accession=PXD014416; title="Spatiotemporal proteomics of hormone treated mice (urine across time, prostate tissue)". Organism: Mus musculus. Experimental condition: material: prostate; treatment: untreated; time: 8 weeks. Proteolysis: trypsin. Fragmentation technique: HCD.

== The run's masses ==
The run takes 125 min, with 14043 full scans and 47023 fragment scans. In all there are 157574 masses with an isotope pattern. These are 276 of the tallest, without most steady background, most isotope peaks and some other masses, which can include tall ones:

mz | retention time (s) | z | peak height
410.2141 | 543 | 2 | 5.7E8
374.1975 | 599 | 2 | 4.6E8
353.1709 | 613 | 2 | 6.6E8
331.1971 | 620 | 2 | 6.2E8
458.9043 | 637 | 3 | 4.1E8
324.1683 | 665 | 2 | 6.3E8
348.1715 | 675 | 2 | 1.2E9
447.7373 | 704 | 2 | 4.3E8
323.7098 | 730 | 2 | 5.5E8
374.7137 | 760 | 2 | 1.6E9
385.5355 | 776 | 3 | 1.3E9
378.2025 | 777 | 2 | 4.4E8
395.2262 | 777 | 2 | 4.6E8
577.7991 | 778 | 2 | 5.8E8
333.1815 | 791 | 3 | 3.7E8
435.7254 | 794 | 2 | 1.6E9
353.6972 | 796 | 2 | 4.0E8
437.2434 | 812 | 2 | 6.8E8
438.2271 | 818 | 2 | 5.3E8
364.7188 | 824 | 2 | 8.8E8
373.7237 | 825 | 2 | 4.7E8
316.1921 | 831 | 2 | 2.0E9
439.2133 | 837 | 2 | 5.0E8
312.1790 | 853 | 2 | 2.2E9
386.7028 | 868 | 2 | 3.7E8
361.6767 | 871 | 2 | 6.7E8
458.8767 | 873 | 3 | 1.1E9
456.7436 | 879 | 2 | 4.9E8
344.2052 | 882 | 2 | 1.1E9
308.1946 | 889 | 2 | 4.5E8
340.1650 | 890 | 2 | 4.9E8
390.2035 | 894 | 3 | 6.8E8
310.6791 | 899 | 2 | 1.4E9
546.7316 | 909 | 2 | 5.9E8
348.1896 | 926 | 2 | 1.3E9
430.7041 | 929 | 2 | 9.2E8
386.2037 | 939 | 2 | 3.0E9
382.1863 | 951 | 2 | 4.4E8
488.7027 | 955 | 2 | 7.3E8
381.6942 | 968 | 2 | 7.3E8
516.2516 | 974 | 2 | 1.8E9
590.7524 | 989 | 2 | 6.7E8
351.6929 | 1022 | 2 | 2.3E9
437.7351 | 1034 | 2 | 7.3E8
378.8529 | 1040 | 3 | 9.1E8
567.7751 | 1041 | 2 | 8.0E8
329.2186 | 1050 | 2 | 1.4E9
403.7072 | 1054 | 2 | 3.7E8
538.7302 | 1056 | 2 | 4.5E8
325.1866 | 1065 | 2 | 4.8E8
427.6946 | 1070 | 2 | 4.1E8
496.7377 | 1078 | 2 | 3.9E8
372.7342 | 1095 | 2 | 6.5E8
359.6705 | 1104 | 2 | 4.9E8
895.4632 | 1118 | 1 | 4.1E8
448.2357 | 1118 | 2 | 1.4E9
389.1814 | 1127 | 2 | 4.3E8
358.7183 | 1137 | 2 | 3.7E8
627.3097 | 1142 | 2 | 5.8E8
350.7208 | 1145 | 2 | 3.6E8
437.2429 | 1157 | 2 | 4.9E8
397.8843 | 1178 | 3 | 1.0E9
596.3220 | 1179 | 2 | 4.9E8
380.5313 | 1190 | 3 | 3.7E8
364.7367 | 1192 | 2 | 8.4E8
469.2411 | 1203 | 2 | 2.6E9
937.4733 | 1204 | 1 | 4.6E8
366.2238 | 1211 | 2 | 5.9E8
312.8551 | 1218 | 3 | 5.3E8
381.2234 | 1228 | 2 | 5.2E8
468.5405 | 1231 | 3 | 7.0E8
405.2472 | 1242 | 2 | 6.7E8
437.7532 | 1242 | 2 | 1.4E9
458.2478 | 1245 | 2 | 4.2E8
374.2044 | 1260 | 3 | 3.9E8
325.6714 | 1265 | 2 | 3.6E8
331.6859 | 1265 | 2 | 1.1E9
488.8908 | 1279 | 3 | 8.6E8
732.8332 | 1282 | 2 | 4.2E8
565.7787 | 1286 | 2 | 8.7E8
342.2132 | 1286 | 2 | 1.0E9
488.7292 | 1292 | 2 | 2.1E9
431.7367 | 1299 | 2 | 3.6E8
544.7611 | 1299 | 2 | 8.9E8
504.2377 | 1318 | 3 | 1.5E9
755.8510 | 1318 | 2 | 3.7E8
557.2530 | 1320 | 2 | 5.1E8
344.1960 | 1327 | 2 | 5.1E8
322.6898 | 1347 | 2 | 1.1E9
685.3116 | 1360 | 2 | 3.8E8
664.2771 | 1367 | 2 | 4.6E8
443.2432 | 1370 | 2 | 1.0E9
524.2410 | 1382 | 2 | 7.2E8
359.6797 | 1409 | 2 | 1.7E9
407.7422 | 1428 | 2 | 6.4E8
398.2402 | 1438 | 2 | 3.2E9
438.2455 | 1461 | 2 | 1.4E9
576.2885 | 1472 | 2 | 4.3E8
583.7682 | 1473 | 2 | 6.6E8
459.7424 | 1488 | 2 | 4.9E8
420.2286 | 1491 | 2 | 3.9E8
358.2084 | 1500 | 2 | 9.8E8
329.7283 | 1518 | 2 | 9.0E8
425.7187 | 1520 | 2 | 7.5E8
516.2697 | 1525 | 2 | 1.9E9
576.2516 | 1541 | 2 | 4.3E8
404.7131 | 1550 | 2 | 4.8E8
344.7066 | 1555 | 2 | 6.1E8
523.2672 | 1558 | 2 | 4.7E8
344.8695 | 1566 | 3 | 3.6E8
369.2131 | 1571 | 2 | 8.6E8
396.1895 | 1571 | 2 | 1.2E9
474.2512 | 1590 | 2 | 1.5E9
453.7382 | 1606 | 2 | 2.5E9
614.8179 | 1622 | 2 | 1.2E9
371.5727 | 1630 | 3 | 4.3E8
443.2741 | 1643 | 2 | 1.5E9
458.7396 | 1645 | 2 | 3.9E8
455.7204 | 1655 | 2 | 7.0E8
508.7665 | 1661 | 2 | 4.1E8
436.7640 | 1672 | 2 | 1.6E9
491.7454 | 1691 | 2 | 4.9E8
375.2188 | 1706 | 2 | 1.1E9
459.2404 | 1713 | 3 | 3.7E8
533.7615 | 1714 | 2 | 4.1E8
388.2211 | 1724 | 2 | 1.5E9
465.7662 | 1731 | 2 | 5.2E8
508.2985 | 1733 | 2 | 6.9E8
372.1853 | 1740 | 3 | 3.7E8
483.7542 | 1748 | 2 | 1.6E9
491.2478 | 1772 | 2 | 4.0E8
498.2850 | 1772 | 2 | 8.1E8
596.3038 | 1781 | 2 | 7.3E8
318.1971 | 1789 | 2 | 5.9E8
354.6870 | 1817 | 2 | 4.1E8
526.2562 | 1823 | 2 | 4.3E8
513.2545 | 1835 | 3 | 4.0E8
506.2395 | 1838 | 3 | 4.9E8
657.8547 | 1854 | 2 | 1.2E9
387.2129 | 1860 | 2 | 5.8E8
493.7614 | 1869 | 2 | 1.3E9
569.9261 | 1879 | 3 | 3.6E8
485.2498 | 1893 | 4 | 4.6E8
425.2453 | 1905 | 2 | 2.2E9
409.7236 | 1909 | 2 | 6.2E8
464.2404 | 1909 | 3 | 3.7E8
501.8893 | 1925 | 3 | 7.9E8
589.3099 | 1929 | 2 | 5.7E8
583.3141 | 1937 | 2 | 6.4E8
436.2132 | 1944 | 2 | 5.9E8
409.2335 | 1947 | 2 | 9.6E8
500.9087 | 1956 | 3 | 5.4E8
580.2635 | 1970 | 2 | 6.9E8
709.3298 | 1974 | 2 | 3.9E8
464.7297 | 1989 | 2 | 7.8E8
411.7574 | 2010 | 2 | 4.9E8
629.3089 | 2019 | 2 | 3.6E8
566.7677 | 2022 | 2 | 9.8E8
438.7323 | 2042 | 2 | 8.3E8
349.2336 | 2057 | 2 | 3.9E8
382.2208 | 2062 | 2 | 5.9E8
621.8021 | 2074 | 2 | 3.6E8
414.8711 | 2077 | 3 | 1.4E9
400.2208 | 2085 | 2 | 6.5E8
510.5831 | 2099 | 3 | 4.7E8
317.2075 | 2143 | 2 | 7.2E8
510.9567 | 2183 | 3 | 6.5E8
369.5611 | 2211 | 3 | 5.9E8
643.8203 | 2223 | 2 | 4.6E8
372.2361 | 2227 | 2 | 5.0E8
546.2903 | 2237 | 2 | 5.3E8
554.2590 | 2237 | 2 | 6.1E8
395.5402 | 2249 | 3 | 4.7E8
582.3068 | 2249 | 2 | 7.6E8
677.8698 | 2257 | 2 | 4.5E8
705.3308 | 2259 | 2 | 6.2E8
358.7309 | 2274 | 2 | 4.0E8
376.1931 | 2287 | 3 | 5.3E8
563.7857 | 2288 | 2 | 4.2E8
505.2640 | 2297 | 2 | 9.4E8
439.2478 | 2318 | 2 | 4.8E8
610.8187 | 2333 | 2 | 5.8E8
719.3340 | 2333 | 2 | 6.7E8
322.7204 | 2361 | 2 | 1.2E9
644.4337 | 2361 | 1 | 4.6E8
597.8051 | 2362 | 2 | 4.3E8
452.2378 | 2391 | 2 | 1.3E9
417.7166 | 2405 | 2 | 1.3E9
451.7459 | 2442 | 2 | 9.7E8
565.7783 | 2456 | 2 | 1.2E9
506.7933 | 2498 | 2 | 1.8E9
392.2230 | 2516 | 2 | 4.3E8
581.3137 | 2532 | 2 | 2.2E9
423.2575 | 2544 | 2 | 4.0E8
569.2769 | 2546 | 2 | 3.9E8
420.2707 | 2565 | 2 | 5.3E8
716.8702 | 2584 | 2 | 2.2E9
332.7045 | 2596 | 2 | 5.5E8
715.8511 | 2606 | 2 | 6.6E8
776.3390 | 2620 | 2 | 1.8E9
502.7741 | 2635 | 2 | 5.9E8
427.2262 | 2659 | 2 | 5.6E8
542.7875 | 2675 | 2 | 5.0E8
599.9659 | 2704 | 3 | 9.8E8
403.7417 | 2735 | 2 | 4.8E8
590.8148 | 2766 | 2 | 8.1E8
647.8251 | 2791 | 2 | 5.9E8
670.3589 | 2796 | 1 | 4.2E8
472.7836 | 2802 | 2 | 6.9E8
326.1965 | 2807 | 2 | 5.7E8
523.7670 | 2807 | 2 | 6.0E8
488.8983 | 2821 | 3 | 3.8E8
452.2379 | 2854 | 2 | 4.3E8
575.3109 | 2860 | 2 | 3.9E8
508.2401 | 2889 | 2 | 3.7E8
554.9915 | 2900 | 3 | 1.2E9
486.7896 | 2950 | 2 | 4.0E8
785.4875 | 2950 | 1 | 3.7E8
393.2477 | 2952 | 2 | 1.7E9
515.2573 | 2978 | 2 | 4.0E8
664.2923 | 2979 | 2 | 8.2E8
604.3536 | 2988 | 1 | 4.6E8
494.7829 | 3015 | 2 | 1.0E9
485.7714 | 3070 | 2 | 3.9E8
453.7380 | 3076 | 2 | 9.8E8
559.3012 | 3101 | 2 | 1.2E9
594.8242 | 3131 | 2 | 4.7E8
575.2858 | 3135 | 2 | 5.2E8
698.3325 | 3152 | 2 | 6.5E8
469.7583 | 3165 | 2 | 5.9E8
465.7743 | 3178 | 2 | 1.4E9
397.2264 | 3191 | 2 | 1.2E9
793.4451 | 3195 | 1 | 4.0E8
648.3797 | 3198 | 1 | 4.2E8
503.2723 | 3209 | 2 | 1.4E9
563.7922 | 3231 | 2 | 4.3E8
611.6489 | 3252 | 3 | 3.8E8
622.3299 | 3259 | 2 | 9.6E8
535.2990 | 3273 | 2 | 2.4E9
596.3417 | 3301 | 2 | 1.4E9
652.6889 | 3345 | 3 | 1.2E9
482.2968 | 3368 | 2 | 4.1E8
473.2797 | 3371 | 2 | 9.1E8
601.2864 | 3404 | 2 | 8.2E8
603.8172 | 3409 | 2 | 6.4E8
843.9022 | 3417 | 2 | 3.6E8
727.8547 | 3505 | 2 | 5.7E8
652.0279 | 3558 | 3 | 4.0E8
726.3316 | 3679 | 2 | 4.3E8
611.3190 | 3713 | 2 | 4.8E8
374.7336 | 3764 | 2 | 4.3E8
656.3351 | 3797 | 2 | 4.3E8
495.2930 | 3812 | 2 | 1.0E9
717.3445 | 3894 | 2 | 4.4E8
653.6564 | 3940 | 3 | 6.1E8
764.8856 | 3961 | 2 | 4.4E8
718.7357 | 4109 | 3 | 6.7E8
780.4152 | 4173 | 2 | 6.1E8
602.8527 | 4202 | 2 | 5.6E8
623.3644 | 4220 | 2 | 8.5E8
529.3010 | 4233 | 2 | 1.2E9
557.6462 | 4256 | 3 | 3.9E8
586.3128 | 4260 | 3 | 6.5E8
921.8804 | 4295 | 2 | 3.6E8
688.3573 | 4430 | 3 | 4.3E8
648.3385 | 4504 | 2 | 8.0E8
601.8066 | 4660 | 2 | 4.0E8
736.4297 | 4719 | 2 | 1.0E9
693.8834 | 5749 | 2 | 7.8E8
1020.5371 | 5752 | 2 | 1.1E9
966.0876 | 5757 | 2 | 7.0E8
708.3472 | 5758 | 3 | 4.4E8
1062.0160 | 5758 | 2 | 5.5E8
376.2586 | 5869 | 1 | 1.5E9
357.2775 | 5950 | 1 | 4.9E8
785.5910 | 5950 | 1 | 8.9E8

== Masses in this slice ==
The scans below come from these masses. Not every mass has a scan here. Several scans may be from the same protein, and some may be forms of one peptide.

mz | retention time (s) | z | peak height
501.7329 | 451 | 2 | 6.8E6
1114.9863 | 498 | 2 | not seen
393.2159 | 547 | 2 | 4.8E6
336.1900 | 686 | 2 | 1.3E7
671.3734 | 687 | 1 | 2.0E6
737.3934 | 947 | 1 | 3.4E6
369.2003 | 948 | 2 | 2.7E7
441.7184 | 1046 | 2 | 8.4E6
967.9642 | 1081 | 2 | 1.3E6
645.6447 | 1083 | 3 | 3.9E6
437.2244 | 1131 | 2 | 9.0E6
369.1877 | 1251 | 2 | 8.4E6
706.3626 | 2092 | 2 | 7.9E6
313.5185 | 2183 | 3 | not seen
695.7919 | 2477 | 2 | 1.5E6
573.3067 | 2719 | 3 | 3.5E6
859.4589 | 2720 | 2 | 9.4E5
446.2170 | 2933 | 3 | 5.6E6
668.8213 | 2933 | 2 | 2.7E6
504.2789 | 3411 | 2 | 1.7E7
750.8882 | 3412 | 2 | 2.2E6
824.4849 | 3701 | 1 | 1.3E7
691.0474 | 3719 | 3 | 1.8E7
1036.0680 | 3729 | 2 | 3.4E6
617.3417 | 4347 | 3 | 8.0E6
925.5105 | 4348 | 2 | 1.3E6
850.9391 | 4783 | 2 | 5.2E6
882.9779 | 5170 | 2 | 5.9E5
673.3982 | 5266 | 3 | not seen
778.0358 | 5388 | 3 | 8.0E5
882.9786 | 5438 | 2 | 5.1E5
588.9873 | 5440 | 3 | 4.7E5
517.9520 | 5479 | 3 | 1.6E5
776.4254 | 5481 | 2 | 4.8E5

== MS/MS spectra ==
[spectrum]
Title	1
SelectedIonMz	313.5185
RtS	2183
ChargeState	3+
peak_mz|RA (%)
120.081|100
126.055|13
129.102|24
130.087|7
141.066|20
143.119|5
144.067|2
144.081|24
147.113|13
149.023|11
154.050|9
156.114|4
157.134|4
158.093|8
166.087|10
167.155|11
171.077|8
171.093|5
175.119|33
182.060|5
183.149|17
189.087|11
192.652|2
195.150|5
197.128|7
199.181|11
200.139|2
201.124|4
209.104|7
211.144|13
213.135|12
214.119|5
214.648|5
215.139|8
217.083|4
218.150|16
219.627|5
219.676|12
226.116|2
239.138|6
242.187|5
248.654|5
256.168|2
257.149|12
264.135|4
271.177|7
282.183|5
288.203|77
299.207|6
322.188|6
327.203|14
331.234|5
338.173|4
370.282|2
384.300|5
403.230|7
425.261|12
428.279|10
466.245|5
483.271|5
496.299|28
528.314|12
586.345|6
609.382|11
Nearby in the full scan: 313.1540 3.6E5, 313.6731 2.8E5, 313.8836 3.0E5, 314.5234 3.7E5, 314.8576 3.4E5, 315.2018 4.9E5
Candidate: SELLAHLR, probability 0.99
Source protein: Collagen alpha-3(VI) chain (Col6a3, E9PWQ3)
Peak annotations:
y1 175.12
y2 288.20
y3 425.26
y3++ 213.14
y4 496.30
y4++ 248.65
y5 609.38
b2 217.08
y1-NH3 158.09
y2-NH3 271.18
a2 189.09
internal-LAH 322.19

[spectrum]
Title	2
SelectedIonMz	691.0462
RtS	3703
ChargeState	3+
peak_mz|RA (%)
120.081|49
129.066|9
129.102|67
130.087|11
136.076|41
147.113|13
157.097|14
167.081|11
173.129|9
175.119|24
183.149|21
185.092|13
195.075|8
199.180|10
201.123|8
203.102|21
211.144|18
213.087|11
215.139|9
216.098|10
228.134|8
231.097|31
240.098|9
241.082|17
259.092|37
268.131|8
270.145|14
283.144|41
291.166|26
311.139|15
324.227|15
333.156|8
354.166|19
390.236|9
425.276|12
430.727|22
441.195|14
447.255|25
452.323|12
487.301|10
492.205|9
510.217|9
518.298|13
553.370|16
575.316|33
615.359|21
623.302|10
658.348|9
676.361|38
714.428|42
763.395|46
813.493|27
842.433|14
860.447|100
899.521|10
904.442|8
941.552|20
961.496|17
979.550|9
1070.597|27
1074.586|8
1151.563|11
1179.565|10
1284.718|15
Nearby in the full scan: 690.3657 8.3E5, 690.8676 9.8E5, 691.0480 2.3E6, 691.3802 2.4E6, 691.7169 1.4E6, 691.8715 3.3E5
Candidate: EELSSLKPILTPSTGAGVGSK, probability 0.99
Source protein: Collagen alpha-3(VI) chain (Col6a3, E9PWQ3)
Peak annotations:
y1 147.11
y3 291.17
y4 390.24
y5 447.26
y6 518.30
y7 575.32
y8 676.36
y9 763.40
y10 860.45
y10++ 430.73
y11 961.50
y12 1074.59
y14 1284.72
b2 259.09
y1-H2O 129.10
y1-NH3 130.09
y8-H2O 658.35
y10-H2O 842.43
b2-H2O 241.08
b3-H2O 354.17
b4-H2O 441.20
b9-H2O 979.55
a2 231.10
internal-GA 129.07
internal-GV 157.10
internal-PS-H2O 167.08
internal-LS-CO 173.13
internal-PI-CO 183.15
internal-PS 185.09
internal-LS 201.12
internal-PI 211.14
internal-LT 215.14
internal-AGV 228.13
internal-PIL 324.23
internal-PILT 425.28
internal-LKPI 452.32

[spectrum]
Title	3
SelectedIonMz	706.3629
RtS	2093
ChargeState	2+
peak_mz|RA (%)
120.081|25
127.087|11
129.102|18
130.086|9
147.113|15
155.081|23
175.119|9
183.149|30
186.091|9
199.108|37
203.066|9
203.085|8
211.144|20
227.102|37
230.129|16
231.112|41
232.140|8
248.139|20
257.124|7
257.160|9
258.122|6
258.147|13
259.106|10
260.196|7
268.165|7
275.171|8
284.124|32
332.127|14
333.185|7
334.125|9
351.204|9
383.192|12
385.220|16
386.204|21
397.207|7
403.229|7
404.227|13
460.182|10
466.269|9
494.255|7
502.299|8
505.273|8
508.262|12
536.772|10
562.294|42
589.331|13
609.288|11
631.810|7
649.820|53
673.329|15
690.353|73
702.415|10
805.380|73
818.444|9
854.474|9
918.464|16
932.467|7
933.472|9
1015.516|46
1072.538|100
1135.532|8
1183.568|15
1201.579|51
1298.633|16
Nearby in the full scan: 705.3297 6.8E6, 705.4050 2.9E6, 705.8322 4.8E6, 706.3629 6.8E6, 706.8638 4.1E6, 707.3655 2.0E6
Candidate: IPEGPIDQGTATGR, probability 0.99
Source protein: Alpha-(1,6)-fucosyltransferase (Fut8, Q9WTS2)
Peak annotations:
y1 175.12
y2 232.14
y3 333.19
y4 404.23
y5 505.27
y6 562.29
y7 690.35
y8 805.38
y9 918.46
y10 1015.52
y10++ 508.26
y11 1072.54
y11++ 536.77
y12 1201.58
y13 1298.63
y13++ 649.82
b2 211.14
b4 397.21
y7-NH3 673.33
y12-H2O 1183.57
b6-H2O 589.33
a2 183.15
internal-GP-CO 127.09
internal-GP 155.08
internal-PE-CO 199.11
internal-PE 227.10
internal-GPI 268.17
internal-PEG 284.12
internal-GPID 383.19
internal-PEGPID 609.29

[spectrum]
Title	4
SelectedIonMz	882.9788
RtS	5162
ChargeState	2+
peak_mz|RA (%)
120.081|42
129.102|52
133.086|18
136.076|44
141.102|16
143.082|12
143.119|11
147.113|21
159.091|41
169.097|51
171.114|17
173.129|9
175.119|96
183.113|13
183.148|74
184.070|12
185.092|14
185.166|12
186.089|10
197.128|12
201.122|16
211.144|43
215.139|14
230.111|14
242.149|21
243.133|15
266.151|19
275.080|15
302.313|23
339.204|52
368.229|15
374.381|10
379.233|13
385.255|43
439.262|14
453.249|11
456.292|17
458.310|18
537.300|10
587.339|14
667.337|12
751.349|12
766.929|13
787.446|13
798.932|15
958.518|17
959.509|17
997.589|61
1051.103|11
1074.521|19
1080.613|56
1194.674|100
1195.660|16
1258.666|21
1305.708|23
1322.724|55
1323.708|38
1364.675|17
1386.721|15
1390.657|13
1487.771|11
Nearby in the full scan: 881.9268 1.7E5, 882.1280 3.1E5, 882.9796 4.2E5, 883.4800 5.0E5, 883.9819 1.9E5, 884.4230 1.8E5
Candidate: PAPLQNM(ox)LPSLMAPLR, probability 0.99
Source protein: Collagen alpha-3(VI) chain (Col6a3, E9PWQ3)
Peak annotations:
y1 175.12
y3 385.26
y4 456.29
y5 587.34
y7 787.45
y9 997.59
y11 1258.67
y12 1386.72
y14++ 798.93
b2 169.10
b3 266.15
b4 379.23
y3-NH3 368.23
y4-NH3 439.26
y12-CH4SO 1322.72
y14-CH4SO++ 766.93
b7-NH3 751.35
a2 141.10
internal-PLQ 339.20

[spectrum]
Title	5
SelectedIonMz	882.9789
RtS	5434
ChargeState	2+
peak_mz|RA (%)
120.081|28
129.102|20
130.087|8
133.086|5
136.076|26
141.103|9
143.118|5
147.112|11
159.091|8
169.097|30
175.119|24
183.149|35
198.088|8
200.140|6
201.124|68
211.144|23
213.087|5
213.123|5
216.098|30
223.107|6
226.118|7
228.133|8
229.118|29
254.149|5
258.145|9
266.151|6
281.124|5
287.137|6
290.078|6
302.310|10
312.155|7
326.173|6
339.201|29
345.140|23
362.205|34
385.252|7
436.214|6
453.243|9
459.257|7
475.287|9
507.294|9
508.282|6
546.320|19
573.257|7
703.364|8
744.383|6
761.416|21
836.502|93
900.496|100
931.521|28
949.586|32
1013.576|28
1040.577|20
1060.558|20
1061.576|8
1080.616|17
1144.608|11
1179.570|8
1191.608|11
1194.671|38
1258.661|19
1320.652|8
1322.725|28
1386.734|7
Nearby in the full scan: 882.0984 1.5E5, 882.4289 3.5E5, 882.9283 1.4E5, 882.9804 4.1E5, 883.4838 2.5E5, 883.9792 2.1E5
The same precursor as scan 4, but 5 min later. A modification may sit on another residue here, which would move the fragments between the two sites. Shared peaks include that scan's b2, b3, y1, y3, y11 and y12.
Candidate: PAPLQNMLPSLM(ox)APLR, probability 0.85; or PAPLQNMLP(ox)SLMAPLR, probability 0.15
The peaks do not settle the modification site.
Source protein: Collagen alpha-3(VI) chain (Col6a3, E9PWQ3)
Peak annotations for the leading candidate:
y1 175.12
y3 385.25
y8 900.50
y9 1013.58
y10 1144.61
y11 1258.66
y12 1386.73
b2 169.10
b3 266.15
b5 507.29
y8-CH4SO 836.50
y9-CH4SO 949.59
y10-CH4SO 1080.62
y11-CH4SO 1194.67
y12-CH4SO 1322.73
a2 141.10
internal-PLQ 339.20
internal-PLQN 453.24

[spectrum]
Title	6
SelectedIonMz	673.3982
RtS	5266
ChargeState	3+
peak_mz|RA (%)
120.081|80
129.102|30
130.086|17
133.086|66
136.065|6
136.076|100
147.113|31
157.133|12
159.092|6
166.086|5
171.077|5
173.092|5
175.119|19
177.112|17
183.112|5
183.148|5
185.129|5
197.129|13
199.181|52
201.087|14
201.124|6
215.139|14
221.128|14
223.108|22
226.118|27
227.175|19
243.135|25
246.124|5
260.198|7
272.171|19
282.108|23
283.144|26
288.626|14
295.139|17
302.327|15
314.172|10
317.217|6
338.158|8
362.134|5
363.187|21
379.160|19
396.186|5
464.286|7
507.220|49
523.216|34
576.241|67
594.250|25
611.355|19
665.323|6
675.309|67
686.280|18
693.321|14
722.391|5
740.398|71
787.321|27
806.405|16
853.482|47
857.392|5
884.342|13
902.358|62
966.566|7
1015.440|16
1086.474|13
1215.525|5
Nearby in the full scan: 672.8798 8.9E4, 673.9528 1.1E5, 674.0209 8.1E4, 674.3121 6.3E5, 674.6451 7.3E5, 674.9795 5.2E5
Candidate: no reliable match

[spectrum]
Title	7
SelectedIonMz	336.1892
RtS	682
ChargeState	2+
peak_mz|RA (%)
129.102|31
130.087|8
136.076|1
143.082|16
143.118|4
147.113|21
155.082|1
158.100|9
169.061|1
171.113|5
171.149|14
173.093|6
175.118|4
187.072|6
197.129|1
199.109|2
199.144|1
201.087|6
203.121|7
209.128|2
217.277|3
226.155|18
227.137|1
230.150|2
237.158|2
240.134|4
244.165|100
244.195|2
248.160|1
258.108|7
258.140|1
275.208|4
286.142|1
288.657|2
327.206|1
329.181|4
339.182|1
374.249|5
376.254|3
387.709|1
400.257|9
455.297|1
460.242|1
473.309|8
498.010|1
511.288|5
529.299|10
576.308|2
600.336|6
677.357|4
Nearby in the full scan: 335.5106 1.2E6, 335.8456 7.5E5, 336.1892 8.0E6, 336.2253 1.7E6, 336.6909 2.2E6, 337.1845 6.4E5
Candidate: AAEGVPK, probability 0.99
Source protein: Collagen alpha-3(VI) chain (Col6a3, E9PWQ3)
Peak annotations:
y1 147.11
y2 244.17
y4 400.26
y5 529.30
y6 600.34
b2 143.08
y1-H2O 129.10
y1-NH3 130.09
y2-H2O 226.16
y2-NH3 227.14
y5-H2O 511.29
internal-EG-H2O 169.06
internal-AE-CO 173.09
internal-EG 187.07
internal-VP 197.13
internal-AE 201.09
internal-AEG 258.11
internal-EGV 286.14

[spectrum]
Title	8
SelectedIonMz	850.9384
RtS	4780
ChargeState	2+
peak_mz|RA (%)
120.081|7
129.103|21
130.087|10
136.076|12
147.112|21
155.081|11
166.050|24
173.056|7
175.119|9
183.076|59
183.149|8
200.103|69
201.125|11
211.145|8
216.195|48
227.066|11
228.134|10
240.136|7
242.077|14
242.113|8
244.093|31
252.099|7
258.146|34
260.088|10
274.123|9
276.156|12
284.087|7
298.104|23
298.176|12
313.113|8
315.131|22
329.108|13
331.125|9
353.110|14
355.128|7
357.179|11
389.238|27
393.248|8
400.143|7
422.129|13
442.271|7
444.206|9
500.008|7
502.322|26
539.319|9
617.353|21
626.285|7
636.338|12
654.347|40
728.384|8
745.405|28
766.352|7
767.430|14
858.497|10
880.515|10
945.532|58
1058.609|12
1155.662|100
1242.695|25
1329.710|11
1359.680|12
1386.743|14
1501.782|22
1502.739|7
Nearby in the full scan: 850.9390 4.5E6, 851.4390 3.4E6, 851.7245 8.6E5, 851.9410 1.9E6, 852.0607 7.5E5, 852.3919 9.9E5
Candidate: AQDGSSPLSLQDLIEK, probability 0.99
Source protein: Protein transport protein Sec31A (Sec31a, Q3UPL0)
Peak annotations:
y1 147.11
y2 276.16
y3 389.24
y4 502.32
y5 617.35
y6 745.41
y7 858.50
y8 945.53
y9 1058.61
y10 1155.66
y11 1242.70
y12 1329.71
y13 1386.74
y14 1501.78
b2 200.10
b3 315.13
y1-H2O 129.10
y1-NH3 130.09
y2-H2O 258.15
y6-NH3 728.38
b2-NH3 183.08
b3-NH3 298.10
b4-NH3 355.13
internal-DG 173.06
internal-PL-CO 183.15
internal-LS 201.13
internal-PL 211.15
internal-DGS-H2O 242.08
internal-QD 244.09
internal-DGS 260.09
internal-SPL 298.18
internal-LQD 357.18
internal-SLQD 444.21
internal-PLSLQ 539.32
internal-PLSLQD 654.35

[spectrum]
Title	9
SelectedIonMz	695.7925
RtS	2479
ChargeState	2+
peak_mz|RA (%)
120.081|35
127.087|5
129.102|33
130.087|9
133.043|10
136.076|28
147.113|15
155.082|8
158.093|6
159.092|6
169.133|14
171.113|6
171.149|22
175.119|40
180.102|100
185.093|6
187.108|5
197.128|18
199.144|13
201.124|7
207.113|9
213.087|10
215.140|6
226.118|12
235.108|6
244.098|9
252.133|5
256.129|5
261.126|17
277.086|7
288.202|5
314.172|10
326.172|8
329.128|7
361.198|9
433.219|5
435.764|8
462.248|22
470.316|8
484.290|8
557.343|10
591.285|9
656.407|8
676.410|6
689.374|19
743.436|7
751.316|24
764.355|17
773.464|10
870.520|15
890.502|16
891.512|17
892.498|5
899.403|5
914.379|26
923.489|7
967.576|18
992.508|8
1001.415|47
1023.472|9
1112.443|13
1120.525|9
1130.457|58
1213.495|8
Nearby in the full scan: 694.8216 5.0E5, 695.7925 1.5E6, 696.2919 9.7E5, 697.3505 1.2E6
Candidate: LM(ox)ESYC(cam)ETWR, probability 0.99
Source protein: Collagen alpha-1(XVIII) chain (Col18a1, P39061)
Peak annotations:
y1 175.12
y2 361.20
y3 462.25
y4 591.29
y5 751.32
y6 914.38
y7 1001.42
y8 1130.46
b2 261.13
y1-NH3 158.09
y8-H2O 1112.44
y9-CH4SO 1213.50
b2-CH4SO 197.13
b3-CH4SO 326.17
imm. C(cam) 133.04
imm. Y 136.08
imm. W 159.09

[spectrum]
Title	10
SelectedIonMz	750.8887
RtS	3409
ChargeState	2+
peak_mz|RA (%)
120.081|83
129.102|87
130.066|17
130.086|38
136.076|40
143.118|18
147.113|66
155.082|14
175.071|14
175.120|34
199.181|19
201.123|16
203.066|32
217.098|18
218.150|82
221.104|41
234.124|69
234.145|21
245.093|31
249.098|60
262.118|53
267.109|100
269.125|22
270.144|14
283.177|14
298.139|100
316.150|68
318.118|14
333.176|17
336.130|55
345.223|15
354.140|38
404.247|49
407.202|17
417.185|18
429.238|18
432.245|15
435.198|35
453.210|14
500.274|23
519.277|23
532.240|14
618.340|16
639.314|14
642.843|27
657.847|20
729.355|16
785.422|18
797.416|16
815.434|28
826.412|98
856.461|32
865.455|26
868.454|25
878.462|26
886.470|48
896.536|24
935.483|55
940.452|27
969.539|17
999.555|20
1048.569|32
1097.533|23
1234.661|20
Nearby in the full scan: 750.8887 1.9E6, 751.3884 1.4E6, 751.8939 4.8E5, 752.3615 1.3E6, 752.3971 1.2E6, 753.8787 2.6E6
Candidate: EHSVLGPYVDGLSK, probability 0.99
Source protein: Kinesin family member 13B (Kif13b, A0A286YCV9)
Peak annotations:
y1 147.11
y2 234.15
y4 404.25
y5 519.28
y6 618.34
y8 878.46
y9 935.48
y10 1048.57
y12 1234.66
b2 267.11
b3 354.14
b4 453.21
b10 1097.53
y1-H2O 129.10
y1-NH3 130.09
b2-H2O 249.10
b3-H2O 336.13
b4-H2O 435.20
internal-PYVDG 532.24
imm. Y 136.08

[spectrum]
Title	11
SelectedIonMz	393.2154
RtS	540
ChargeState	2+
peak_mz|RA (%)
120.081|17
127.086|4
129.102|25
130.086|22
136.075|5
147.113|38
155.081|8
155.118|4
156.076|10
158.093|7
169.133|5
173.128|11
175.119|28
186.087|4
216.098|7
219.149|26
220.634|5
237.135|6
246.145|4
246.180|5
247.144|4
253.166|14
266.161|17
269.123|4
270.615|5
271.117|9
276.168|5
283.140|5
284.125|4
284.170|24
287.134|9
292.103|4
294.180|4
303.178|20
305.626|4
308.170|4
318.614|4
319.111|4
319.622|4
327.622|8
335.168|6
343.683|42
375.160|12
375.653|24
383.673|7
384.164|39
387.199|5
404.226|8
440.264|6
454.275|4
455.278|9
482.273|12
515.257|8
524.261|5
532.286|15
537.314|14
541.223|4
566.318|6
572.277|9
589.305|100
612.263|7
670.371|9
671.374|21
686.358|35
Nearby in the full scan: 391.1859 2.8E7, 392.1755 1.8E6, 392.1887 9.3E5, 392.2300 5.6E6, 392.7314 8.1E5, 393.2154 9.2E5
Candidate: VPGQQTR, probability 0.99
Source protein: Ectonucleoside triphosphate diphosphohydrolase 2 (Entpd2, O55026)
Peak annotations:
y1 175.12
y2 276.17
y3 404.23
y4 532.29
y5 589.31
y6 686.36
y6++ 343.68
y1-NH3 158.09
y3-NH3 387.20
y4-NH3 515.26
y5-NH3 572.28
y6-NH3++ 335.17
a2 169.13
internal-PGQ 283.14

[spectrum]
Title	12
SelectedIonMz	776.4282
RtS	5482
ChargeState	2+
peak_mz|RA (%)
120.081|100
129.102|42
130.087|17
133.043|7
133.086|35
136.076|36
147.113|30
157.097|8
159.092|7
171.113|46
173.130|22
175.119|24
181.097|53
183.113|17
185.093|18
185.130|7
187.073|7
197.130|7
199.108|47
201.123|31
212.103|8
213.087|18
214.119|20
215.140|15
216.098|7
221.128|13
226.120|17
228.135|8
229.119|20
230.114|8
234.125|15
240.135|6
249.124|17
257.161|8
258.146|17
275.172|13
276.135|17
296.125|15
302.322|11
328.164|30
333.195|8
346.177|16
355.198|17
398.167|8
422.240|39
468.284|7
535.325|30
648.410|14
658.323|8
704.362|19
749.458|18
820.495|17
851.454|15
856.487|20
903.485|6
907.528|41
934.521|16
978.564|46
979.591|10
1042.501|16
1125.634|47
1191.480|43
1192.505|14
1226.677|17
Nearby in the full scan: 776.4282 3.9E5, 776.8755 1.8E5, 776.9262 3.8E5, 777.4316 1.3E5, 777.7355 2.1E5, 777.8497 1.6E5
Candidate: LDPTFASATLLFQK, probability 0.90
Source protein: Xanthine dehydrogenase/oxidase (Xdh, Q00519)
Peak annotations:
y1 147.11
y2 275.17
y3 422.24
y4 535.33
y5 648.41
y6 749.46
y7 820.50
y8 907.53
y9 978.56
y10 1125.63
y11 1226.68
b2 229.12
y1-H2O 129.10
y1-NH3 130.09
y2-H2O 257.16
y2-NH3 258.15
a2 201.12
internal-ASA-H2O 212.10
internal-ASA 230.11
internal-PTF-H2O 328.16
internal-PTF 346.18
imm. F 120.08

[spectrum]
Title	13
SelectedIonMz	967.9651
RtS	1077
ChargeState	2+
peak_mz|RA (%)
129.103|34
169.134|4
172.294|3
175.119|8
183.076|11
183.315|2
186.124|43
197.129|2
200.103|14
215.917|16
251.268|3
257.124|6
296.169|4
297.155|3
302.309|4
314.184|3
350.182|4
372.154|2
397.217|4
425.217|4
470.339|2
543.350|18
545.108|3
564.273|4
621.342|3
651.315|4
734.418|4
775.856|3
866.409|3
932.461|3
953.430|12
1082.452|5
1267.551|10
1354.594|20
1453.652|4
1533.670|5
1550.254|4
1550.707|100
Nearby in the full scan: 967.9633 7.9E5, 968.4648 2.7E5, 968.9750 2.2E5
Candidate: AQGKPVSGQESSQSPYER, probability 0.99
Source protein: Protein transport protein Sec31A (Sec31a, Q3UPL0)
Peak annotations:
y1 175.12
y4 564.27
y5 651.32
y8 953.43
y11 1267.55
y12 1354.59
y13 1453.65
y14 1550.71
y14++ 775.86
b2 200.10
b3 257.12
y14-NH3 1533.67
b2-NH3 183.08
internal-PV-CO 169.13
internal-GK 186.12
internal-PV 197.13
internal-QGK 314.18

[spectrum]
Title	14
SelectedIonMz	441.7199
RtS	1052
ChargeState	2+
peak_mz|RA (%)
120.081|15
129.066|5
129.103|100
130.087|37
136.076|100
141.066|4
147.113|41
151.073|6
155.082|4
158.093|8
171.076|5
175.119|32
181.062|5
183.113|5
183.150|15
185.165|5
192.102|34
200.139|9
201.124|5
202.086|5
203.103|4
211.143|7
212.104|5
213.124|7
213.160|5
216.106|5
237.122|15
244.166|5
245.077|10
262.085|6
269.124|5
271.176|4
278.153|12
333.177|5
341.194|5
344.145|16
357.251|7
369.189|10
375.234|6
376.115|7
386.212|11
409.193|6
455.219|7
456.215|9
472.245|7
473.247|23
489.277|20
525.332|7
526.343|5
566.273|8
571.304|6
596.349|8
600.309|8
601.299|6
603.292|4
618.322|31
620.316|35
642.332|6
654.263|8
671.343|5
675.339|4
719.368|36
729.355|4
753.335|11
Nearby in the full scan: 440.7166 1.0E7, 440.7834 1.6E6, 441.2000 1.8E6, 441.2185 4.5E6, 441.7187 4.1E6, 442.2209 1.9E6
Candidate: YTENSLR, probability 0.99
Source protein: Alpha-(1,6)-fucosyltransferase (Fut8, Q9WTS2)
Peak annotations:
y1 175.12
y3 375.23
y4 489.28
y5 618.32
y6 719.37
y1-NH3 158.09
y2-NH3 271.18
y5-H2O 600.31
y5-NH3 601.30
a2 237.12
imm. Y 136.08

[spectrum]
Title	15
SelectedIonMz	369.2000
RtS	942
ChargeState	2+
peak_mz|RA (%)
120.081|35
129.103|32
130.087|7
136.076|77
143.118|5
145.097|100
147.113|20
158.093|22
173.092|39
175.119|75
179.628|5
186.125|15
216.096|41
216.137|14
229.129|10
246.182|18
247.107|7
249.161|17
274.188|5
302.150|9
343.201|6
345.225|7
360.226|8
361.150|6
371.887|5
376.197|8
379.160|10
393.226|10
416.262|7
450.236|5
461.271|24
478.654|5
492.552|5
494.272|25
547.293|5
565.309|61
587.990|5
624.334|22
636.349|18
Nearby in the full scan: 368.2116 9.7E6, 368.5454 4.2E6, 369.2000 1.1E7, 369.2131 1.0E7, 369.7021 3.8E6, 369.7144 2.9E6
Candidate: TAATFAR, probability 0.99
Source protein: Coatomer subunit alpha (Copa, Q8CIE6)
Peak annotations:
y1 175.12
y3 393.23
y4 494.27
y5 565.31
y6 636.35
b2 173.09
y1-NH3 158.09
y2-NH3 229.13
y3-NH3 376.20
y5-H2O 547.29
a2 145.10
a3 216.14
imm. F 120.08

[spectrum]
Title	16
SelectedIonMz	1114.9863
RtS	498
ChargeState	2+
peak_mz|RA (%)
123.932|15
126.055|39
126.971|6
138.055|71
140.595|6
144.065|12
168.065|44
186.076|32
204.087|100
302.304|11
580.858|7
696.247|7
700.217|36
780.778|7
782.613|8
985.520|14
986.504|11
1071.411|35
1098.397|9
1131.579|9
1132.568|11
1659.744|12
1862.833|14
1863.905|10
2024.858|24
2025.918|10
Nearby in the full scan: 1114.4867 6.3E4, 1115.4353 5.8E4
Candidate: no reliable match

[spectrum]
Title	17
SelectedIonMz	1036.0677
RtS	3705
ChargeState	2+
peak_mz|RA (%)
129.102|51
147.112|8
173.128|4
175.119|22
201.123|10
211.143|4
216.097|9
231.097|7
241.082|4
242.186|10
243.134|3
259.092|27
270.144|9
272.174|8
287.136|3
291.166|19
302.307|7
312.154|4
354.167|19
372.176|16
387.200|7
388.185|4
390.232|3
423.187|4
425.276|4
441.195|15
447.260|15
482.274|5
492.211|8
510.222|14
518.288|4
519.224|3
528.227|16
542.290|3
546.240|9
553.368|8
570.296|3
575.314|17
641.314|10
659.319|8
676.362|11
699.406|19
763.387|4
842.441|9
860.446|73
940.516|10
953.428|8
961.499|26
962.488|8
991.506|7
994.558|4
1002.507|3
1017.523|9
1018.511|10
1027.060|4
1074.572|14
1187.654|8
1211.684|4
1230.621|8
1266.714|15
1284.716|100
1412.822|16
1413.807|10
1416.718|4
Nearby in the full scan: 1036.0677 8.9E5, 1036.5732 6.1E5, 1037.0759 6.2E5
The same neutral mass as scan 2, at another charge and at about the same time. The peaks in common include scan 2's y6, y7, y8, y9, y10, y11, y12 and y14.
Candidate: EELSSLKPILTPSTGAGVGSK, probability 0.99
Source protein: Collagen alpha-3(VI) chain (Col6a3, E9PWQ3)
Peak annotations:
y1 147.11
y3 291.17
y4 390.23
y5 447.26
y6 518.29
y7 575.31
y8 676.36
y9 763.39
y10 860.45
y11 961.50
y12 1074.57
y13 1187.65
y14 1284.72
y15 1412.82
b2 259.09
b3 372.18
b5 546.24
b6 659.32
b11 1211.68
y1-H2O 129.10
y10-H2O 842.44
y14-H2O 1266.71
b2-H2O 241.08
b3-H2O 354.17
b4-H2O 441.20
b5-H2O 528.23
b6-H2O 641.31
a2 231.10
precursor-H2O++ 1027.06
internal-LS-CO 173.13
internal-LS 201.12
internal-PI 211.14
internal-LK 242.19
internal-EL 243.13
internal-TGAG 287.14
internal-PILT 425.28
Another precursor seems to contribute: SQVGGQVSVEVDSTPGVDLAK [z=2] - b2 216.10, y7 699.41, y10 1002.51, y12 1230.62, y14 1416.72

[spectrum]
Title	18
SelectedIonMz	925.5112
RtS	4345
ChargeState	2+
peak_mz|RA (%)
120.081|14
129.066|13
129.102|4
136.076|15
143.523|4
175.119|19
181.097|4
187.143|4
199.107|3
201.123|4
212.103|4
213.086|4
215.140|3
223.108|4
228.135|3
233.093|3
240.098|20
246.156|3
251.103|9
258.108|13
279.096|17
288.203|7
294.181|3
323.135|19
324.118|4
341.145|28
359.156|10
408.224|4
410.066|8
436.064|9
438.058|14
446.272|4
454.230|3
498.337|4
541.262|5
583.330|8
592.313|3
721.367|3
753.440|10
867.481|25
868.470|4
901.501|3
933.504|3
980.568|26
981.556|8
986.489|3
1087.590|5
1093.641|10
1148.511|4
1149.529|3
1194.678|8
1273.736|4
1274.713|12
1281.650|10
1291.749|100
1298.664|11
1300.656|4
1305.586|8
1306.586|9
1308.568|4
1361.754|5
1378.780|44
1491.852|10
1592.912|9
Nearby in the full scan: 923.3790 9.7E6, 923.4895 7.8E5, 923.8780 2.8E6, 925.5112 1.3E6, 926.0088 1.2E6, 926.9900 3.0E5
Candidate: EQTLSPTIINGLHSIAR, probability 0.99
Source protein: Protein transport protein Sec31A (Sec31a, Q3UPL0)
Peak annotations:
y1 175.12
y2 246.16
y4 446.27
y5 583.33
y7 753.44
y8 867.48
y9 980.57
y10 1093.64
y12 1291.75
y13 1378.78
y14 1491.85
y15 1592.91
b2 258.11
b3 359.16
y12-H2O 1273.74
y12-NH3 1274.71
y13-NH3 1361.75
b2-H2O 240.10
b3-H2O 341.15
b4-H2O 454.23
b5-H2O 541.26
internal-PT-H2O 181.10
internal-TL-CO 187.14
internal-PT 199.11
internal-LS 201.12
internal-TL 215.14
internal-IN 228.14

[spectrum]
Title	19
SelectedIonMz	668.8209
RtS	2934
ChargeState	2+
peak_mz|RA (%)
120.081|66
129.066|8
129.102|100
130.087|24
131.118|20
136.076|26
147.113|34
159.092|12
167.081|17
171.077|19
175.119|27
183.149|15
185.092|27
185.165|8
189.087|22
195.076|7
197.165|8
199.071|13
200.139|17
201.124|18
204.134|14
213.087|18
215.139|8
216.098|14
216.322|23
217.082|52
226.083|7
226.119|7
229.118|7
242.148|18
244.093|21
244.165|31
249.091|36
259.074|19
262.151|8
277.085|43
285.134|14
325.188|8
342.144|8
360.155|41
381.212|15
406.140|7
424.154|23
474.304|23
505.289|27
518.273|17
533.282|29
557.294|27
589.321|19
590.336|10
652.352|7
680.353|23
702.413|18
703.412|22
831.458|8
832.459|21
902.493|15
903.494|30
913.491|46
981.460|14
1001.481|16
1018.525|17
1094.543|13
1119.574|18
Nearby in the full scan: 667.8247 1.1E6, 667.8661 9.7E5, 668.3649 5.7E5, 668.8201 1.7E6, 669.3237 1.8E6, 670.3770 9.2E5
Candidate: M(ox)EFPLNAHFSK, probability 0.99
Source protein: Collagen alpha-3(VI) chain (Col6a3, E9PWQ3)
Peak annotations:
y1 147.11
y3 381.21
y4 518.27
y8 913.49
b2 277.09
b3 424.15
y1-H2O 129.10
y1-NH3 130.09
b2-CH4SO 213.09
b2-H2O 259.07
b3-CH4SO 360.16
b3-H2O 406.14
a2 249.09
internal-PLN 325.19
internal-PLNAH 533.28
internal-PLNAHF 680.35
imm. F 120.08

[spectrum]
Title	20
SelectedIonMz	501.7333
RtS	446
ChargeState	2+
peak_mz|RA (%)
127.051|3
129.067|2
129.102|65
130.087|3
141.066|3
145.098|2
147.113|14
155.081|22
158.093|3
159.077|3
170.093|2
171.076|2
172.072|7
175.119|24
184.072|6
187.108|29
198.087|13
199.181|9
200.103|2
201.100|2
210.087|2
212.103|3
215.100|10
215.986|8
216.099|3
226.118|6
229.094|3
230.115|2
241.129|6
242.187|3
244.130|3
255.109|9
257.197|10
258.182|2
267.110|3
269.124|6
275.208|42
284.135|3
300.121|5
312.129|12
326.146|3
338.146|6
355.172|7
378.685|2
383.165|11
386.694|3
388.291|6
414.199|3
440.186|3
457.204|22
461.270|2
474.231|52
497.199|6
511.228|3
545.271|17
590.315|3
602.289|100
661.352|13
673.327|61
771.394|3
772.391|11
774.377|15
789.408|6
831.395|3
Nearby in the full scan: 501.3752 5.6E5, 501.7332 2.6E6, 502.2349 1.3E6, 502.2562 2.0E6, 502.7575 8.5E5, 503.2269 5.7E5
Candidate: GGGGTAGAP(ox)GER, probability 0.70
Source protein: Collagen alpha-3(VI) chain (Col6a3, E9PWQ3), if the peptide is right
Peak annotations:
y1 175.12
y4 474.23
y5 545.27
y6 602.29
y7 673.33
y8 774.38
y9 831.40
b3 172.07
b4 229.09
y1-NH3 158.09
y4-NH3 457.20
y8-H2O++ 378.69
b5-H2O 312.13
b6-H2O 383.17
b7-H2O 440.19
b8-H2O 511.23
a4 201.10
internal-AG 129.07
internal-GT-H2O 141.07
internal-GT 159.08
internal-P(ox)G 171.08
internal-GGT-H2O 198.09
internal-AGA 200.10
internal-GTA-H2O 212.10
internal-GGT 216.10
internal-GTA 230.12
internal-P(ox)GE 300.12

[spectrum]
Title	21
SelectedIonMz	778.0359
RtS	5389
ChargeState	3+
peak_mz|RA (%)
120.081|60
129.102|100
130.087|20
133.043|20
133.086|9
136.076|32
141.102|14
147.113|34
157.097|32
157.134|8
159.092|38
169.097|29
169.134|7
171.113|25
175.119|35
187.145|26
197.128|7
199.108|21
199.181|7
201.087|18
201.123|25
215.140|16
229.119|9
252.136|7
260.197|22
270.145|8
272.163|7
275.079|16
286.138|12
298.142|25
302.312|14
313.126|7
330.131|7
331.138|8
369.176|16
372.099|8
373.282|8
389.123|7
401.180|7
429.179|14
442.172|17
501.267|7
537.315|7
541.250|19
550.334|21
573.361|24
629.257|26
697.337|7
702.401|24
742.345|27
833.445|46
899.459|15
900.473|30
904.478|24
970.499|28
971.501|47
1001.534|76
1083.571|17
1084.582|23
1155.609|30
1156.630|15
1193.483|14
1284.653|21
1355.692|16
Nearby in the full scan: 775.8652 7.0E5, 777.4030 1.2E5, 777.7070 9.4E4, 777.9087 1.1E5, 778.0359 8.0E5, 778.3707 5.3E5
Candidate: GVEGSWVDIC(cam)NNPAMEAEILK, probability 0.99
Source protein: Long-chain-fatty-acid--CoA ligase 4 (Acsl4, Q9QUJ7)
Peak annotations:
y1 147.11
y2 260.20
y3 373.28
y3++ 187.15
y5 573.36
y6 702.40
y7 833.45
y8 904.48
y9 1001.53
y9++ 501.27
b2 157.10
b3 286.14
y1-NH3 130.09
b7-H2O 697.34
a2 129.10
internal-EAE 330.13
internal-GSW 331.14
internal-C(cam)NN 389.12
internal-WVD 401.18
internal-PAME 429.18
internal-PAMEAE 629.26
imm. C(cam) 133.04
imm. W 159.09

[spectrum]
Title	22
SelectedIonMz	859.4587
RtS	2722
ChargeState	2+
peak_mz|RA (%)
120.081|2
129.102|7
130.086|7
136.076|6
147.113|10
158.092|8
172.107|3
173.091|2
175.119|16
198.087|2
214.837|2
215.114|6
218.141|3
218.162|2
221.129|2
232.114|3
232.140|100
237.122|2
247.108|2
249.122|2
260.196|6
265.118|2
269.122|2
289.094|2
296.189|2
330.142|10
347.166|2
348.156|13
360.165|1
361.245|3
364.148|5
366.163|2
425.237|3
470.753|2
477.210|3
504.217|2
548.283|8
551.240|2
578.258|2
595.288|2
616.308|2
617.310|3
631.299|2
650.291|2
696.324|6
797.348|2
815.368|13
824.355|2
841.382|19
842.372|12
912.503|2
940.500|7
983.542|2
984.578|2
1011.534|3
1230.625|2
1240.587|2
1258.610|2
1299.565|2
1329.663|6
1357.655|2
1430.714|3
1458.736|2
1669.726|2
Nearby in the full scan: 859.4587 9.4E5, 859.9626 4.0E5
Candidate: AC(cam)GVSRPVIAC(cam)SVTIK, probability 0.90
Source protein: NHP2-like protein 1 (Snu13, Q9D0T1)
Peak annotations:
y1 147.11
y2 260.20
y3 361.25
b3 289.09
b6 631.30
b9 940.50
b9++ 470.75
b10 1011.53
b12 1258.61
b13 1357.66
b14 1458.74
y1-H2O 129.10
y1-NH3 130.09
b12-H2O 1240.59
a9 912.50
a10 983.54
a14 1430.71

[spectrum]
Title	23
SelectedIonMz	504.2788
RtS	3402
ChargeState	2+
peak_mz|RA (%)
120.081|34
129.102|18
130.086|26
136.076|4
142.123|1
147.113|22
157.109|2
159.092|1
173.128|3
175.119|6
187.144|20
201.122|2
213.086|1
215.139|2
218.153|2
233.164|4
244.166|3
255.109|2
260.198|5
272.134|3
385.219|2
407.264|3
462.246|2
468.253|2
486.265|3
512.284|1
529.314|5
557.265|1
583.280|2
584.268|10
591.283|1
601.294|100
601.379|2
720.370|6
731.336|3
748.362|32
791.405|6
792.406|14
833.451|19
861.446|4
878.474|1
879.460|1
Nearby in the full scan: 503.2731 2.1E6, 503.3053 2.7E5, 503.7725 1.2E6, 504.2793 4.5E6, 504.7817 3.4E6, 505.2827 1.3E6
Candidate: RDLTDFLK, probability 0.99
Source protein: Collagen alpha-3(VI) chain (Col6a3, E9PWQ3)
Peak annotations:
y1 147.11
y2 260.20
y3 407.26
b2 272.13
b3 385.22
b4 486.27
b5 601.29
b6 748.36
b7 861.45
y1-H2O 129.10
y1-NH3 130.09
b2-NH3 255.11
b4-H2O 468.25
b5-H2O 583.28
b5-NH3 584.27
b6-NH3 731.34
a6 720.37
a7 833.45
internal-LT-CO 187.14
internal-LT 215.14
imm. F 120.08

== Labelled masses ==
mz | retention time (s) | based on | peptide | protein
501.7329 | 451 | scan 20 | GGGGTAGAP(ox)GER (uncertain) | Col6a3, if the peptide is right
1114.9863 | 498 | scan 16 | unknown | -
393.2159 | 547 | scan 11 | VPGQQTR | Entpd2
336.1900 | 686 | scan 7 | AAEGVPK | Col6a3
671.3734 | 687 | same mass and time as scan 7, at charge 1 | AAEGVPK | Col6a3
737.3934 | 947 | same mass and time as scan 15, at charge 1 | TAATFAR | Copa
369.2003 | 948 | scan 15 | TAATFAR | Copa
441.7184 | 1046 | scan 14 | YTENSLR | Fut8
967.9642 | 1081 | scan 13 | AQGKPVSGQESSQSPYER | Sec31a
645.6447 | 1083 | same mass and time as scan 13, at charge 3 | AQGKPVSGQESSQSPYER | Sec31a
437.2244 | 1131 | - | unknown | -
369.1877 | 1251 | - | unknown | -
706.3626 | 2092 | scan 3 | IPEGPIDQGTATGR | Fut8
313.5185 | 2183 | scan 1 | SELLAHLR | Col6a3
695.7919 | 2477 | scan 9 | LM(ox)ESYC(cam)ETWR | Col18a1
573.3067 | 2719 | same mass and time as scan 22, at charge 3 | AC(cam)GVSRPVIAC(cam)SVTIK | Snu13
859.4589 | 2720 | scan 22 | AC(cam)GVSRPVIAC(cam)SVTIK | Snu13
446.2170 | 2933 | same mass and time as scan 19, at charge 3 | M(ox)EFPLNAHFSK | Col6a3
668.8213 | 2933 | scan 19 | M(ox)EFPLNAHFSK | Col6a3
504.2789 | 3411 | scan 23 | RDLTDFLK | Col6a3
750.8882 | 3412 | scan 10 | EHSVLGPYVDGLSK | Kif13b
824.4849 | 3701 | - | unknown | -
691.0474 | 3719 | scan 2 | EELSSLKPILTPSTGAGVGSK | Col6a3
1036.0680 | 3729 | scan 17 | EELSSLKPILTPSTGAGVGSK | Col6a3
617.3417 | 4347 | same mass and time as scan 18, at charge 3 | EQTLSPTIINGLHSIAR | Sec31a
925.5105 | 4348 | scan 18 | EQTLSPTIINGLHSIAR | Sec31a
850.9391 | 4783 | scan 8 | AQDGSSPLSLQDLIEK | Sec31a
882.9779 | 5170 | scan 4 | PAPLQNM(ox)LPSLMAPLR | Col6a3
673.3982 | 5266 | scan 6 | unknown | -
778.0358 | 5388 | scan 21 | GVEGSWVDIC(cam)NNPAMEAEILK | Acsl4
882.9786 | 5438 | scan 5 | PAPLQNMLPSLM(ox)APLR (site uncertain) | Col6a3
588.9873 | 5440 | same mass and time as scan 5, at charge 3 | PAPLQNMLPSLM(ox)APLR (site uncertain) | Col6a3
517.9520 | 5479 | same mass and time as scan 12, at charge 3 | LDPTFASATLLFQK | Xdh
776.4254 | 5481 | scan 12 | LDPTFASATLLFQK | Xdh

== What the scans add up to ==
- Scans 1, 2, 4, 5, 7, 17, 19 and 23: 6 peptides of Collagen alpha-3(VI) chain (Col6a3, E9PWQ3). These scans cover residues 544-550, 609-624, 699-706, 1208-1228, 1279-1289 and 2569-2576 of its 3284 residues. Scan 20 may belong here too.
- Scans 3 and 14: 2 peptides of Alpha-(1,6)-fucosyltransferase (Fut8, Q9WTS2). These scans cover residues 69-82 and 442-448 of its 575 residues.
- Scans 8, 13 and 18: 3 peptides of Protein transport protein Sec31A (Sec31a, Q3UPL0). These scans cover residues 707-722, 788-805 and 1169-1185 of its 1230 residues.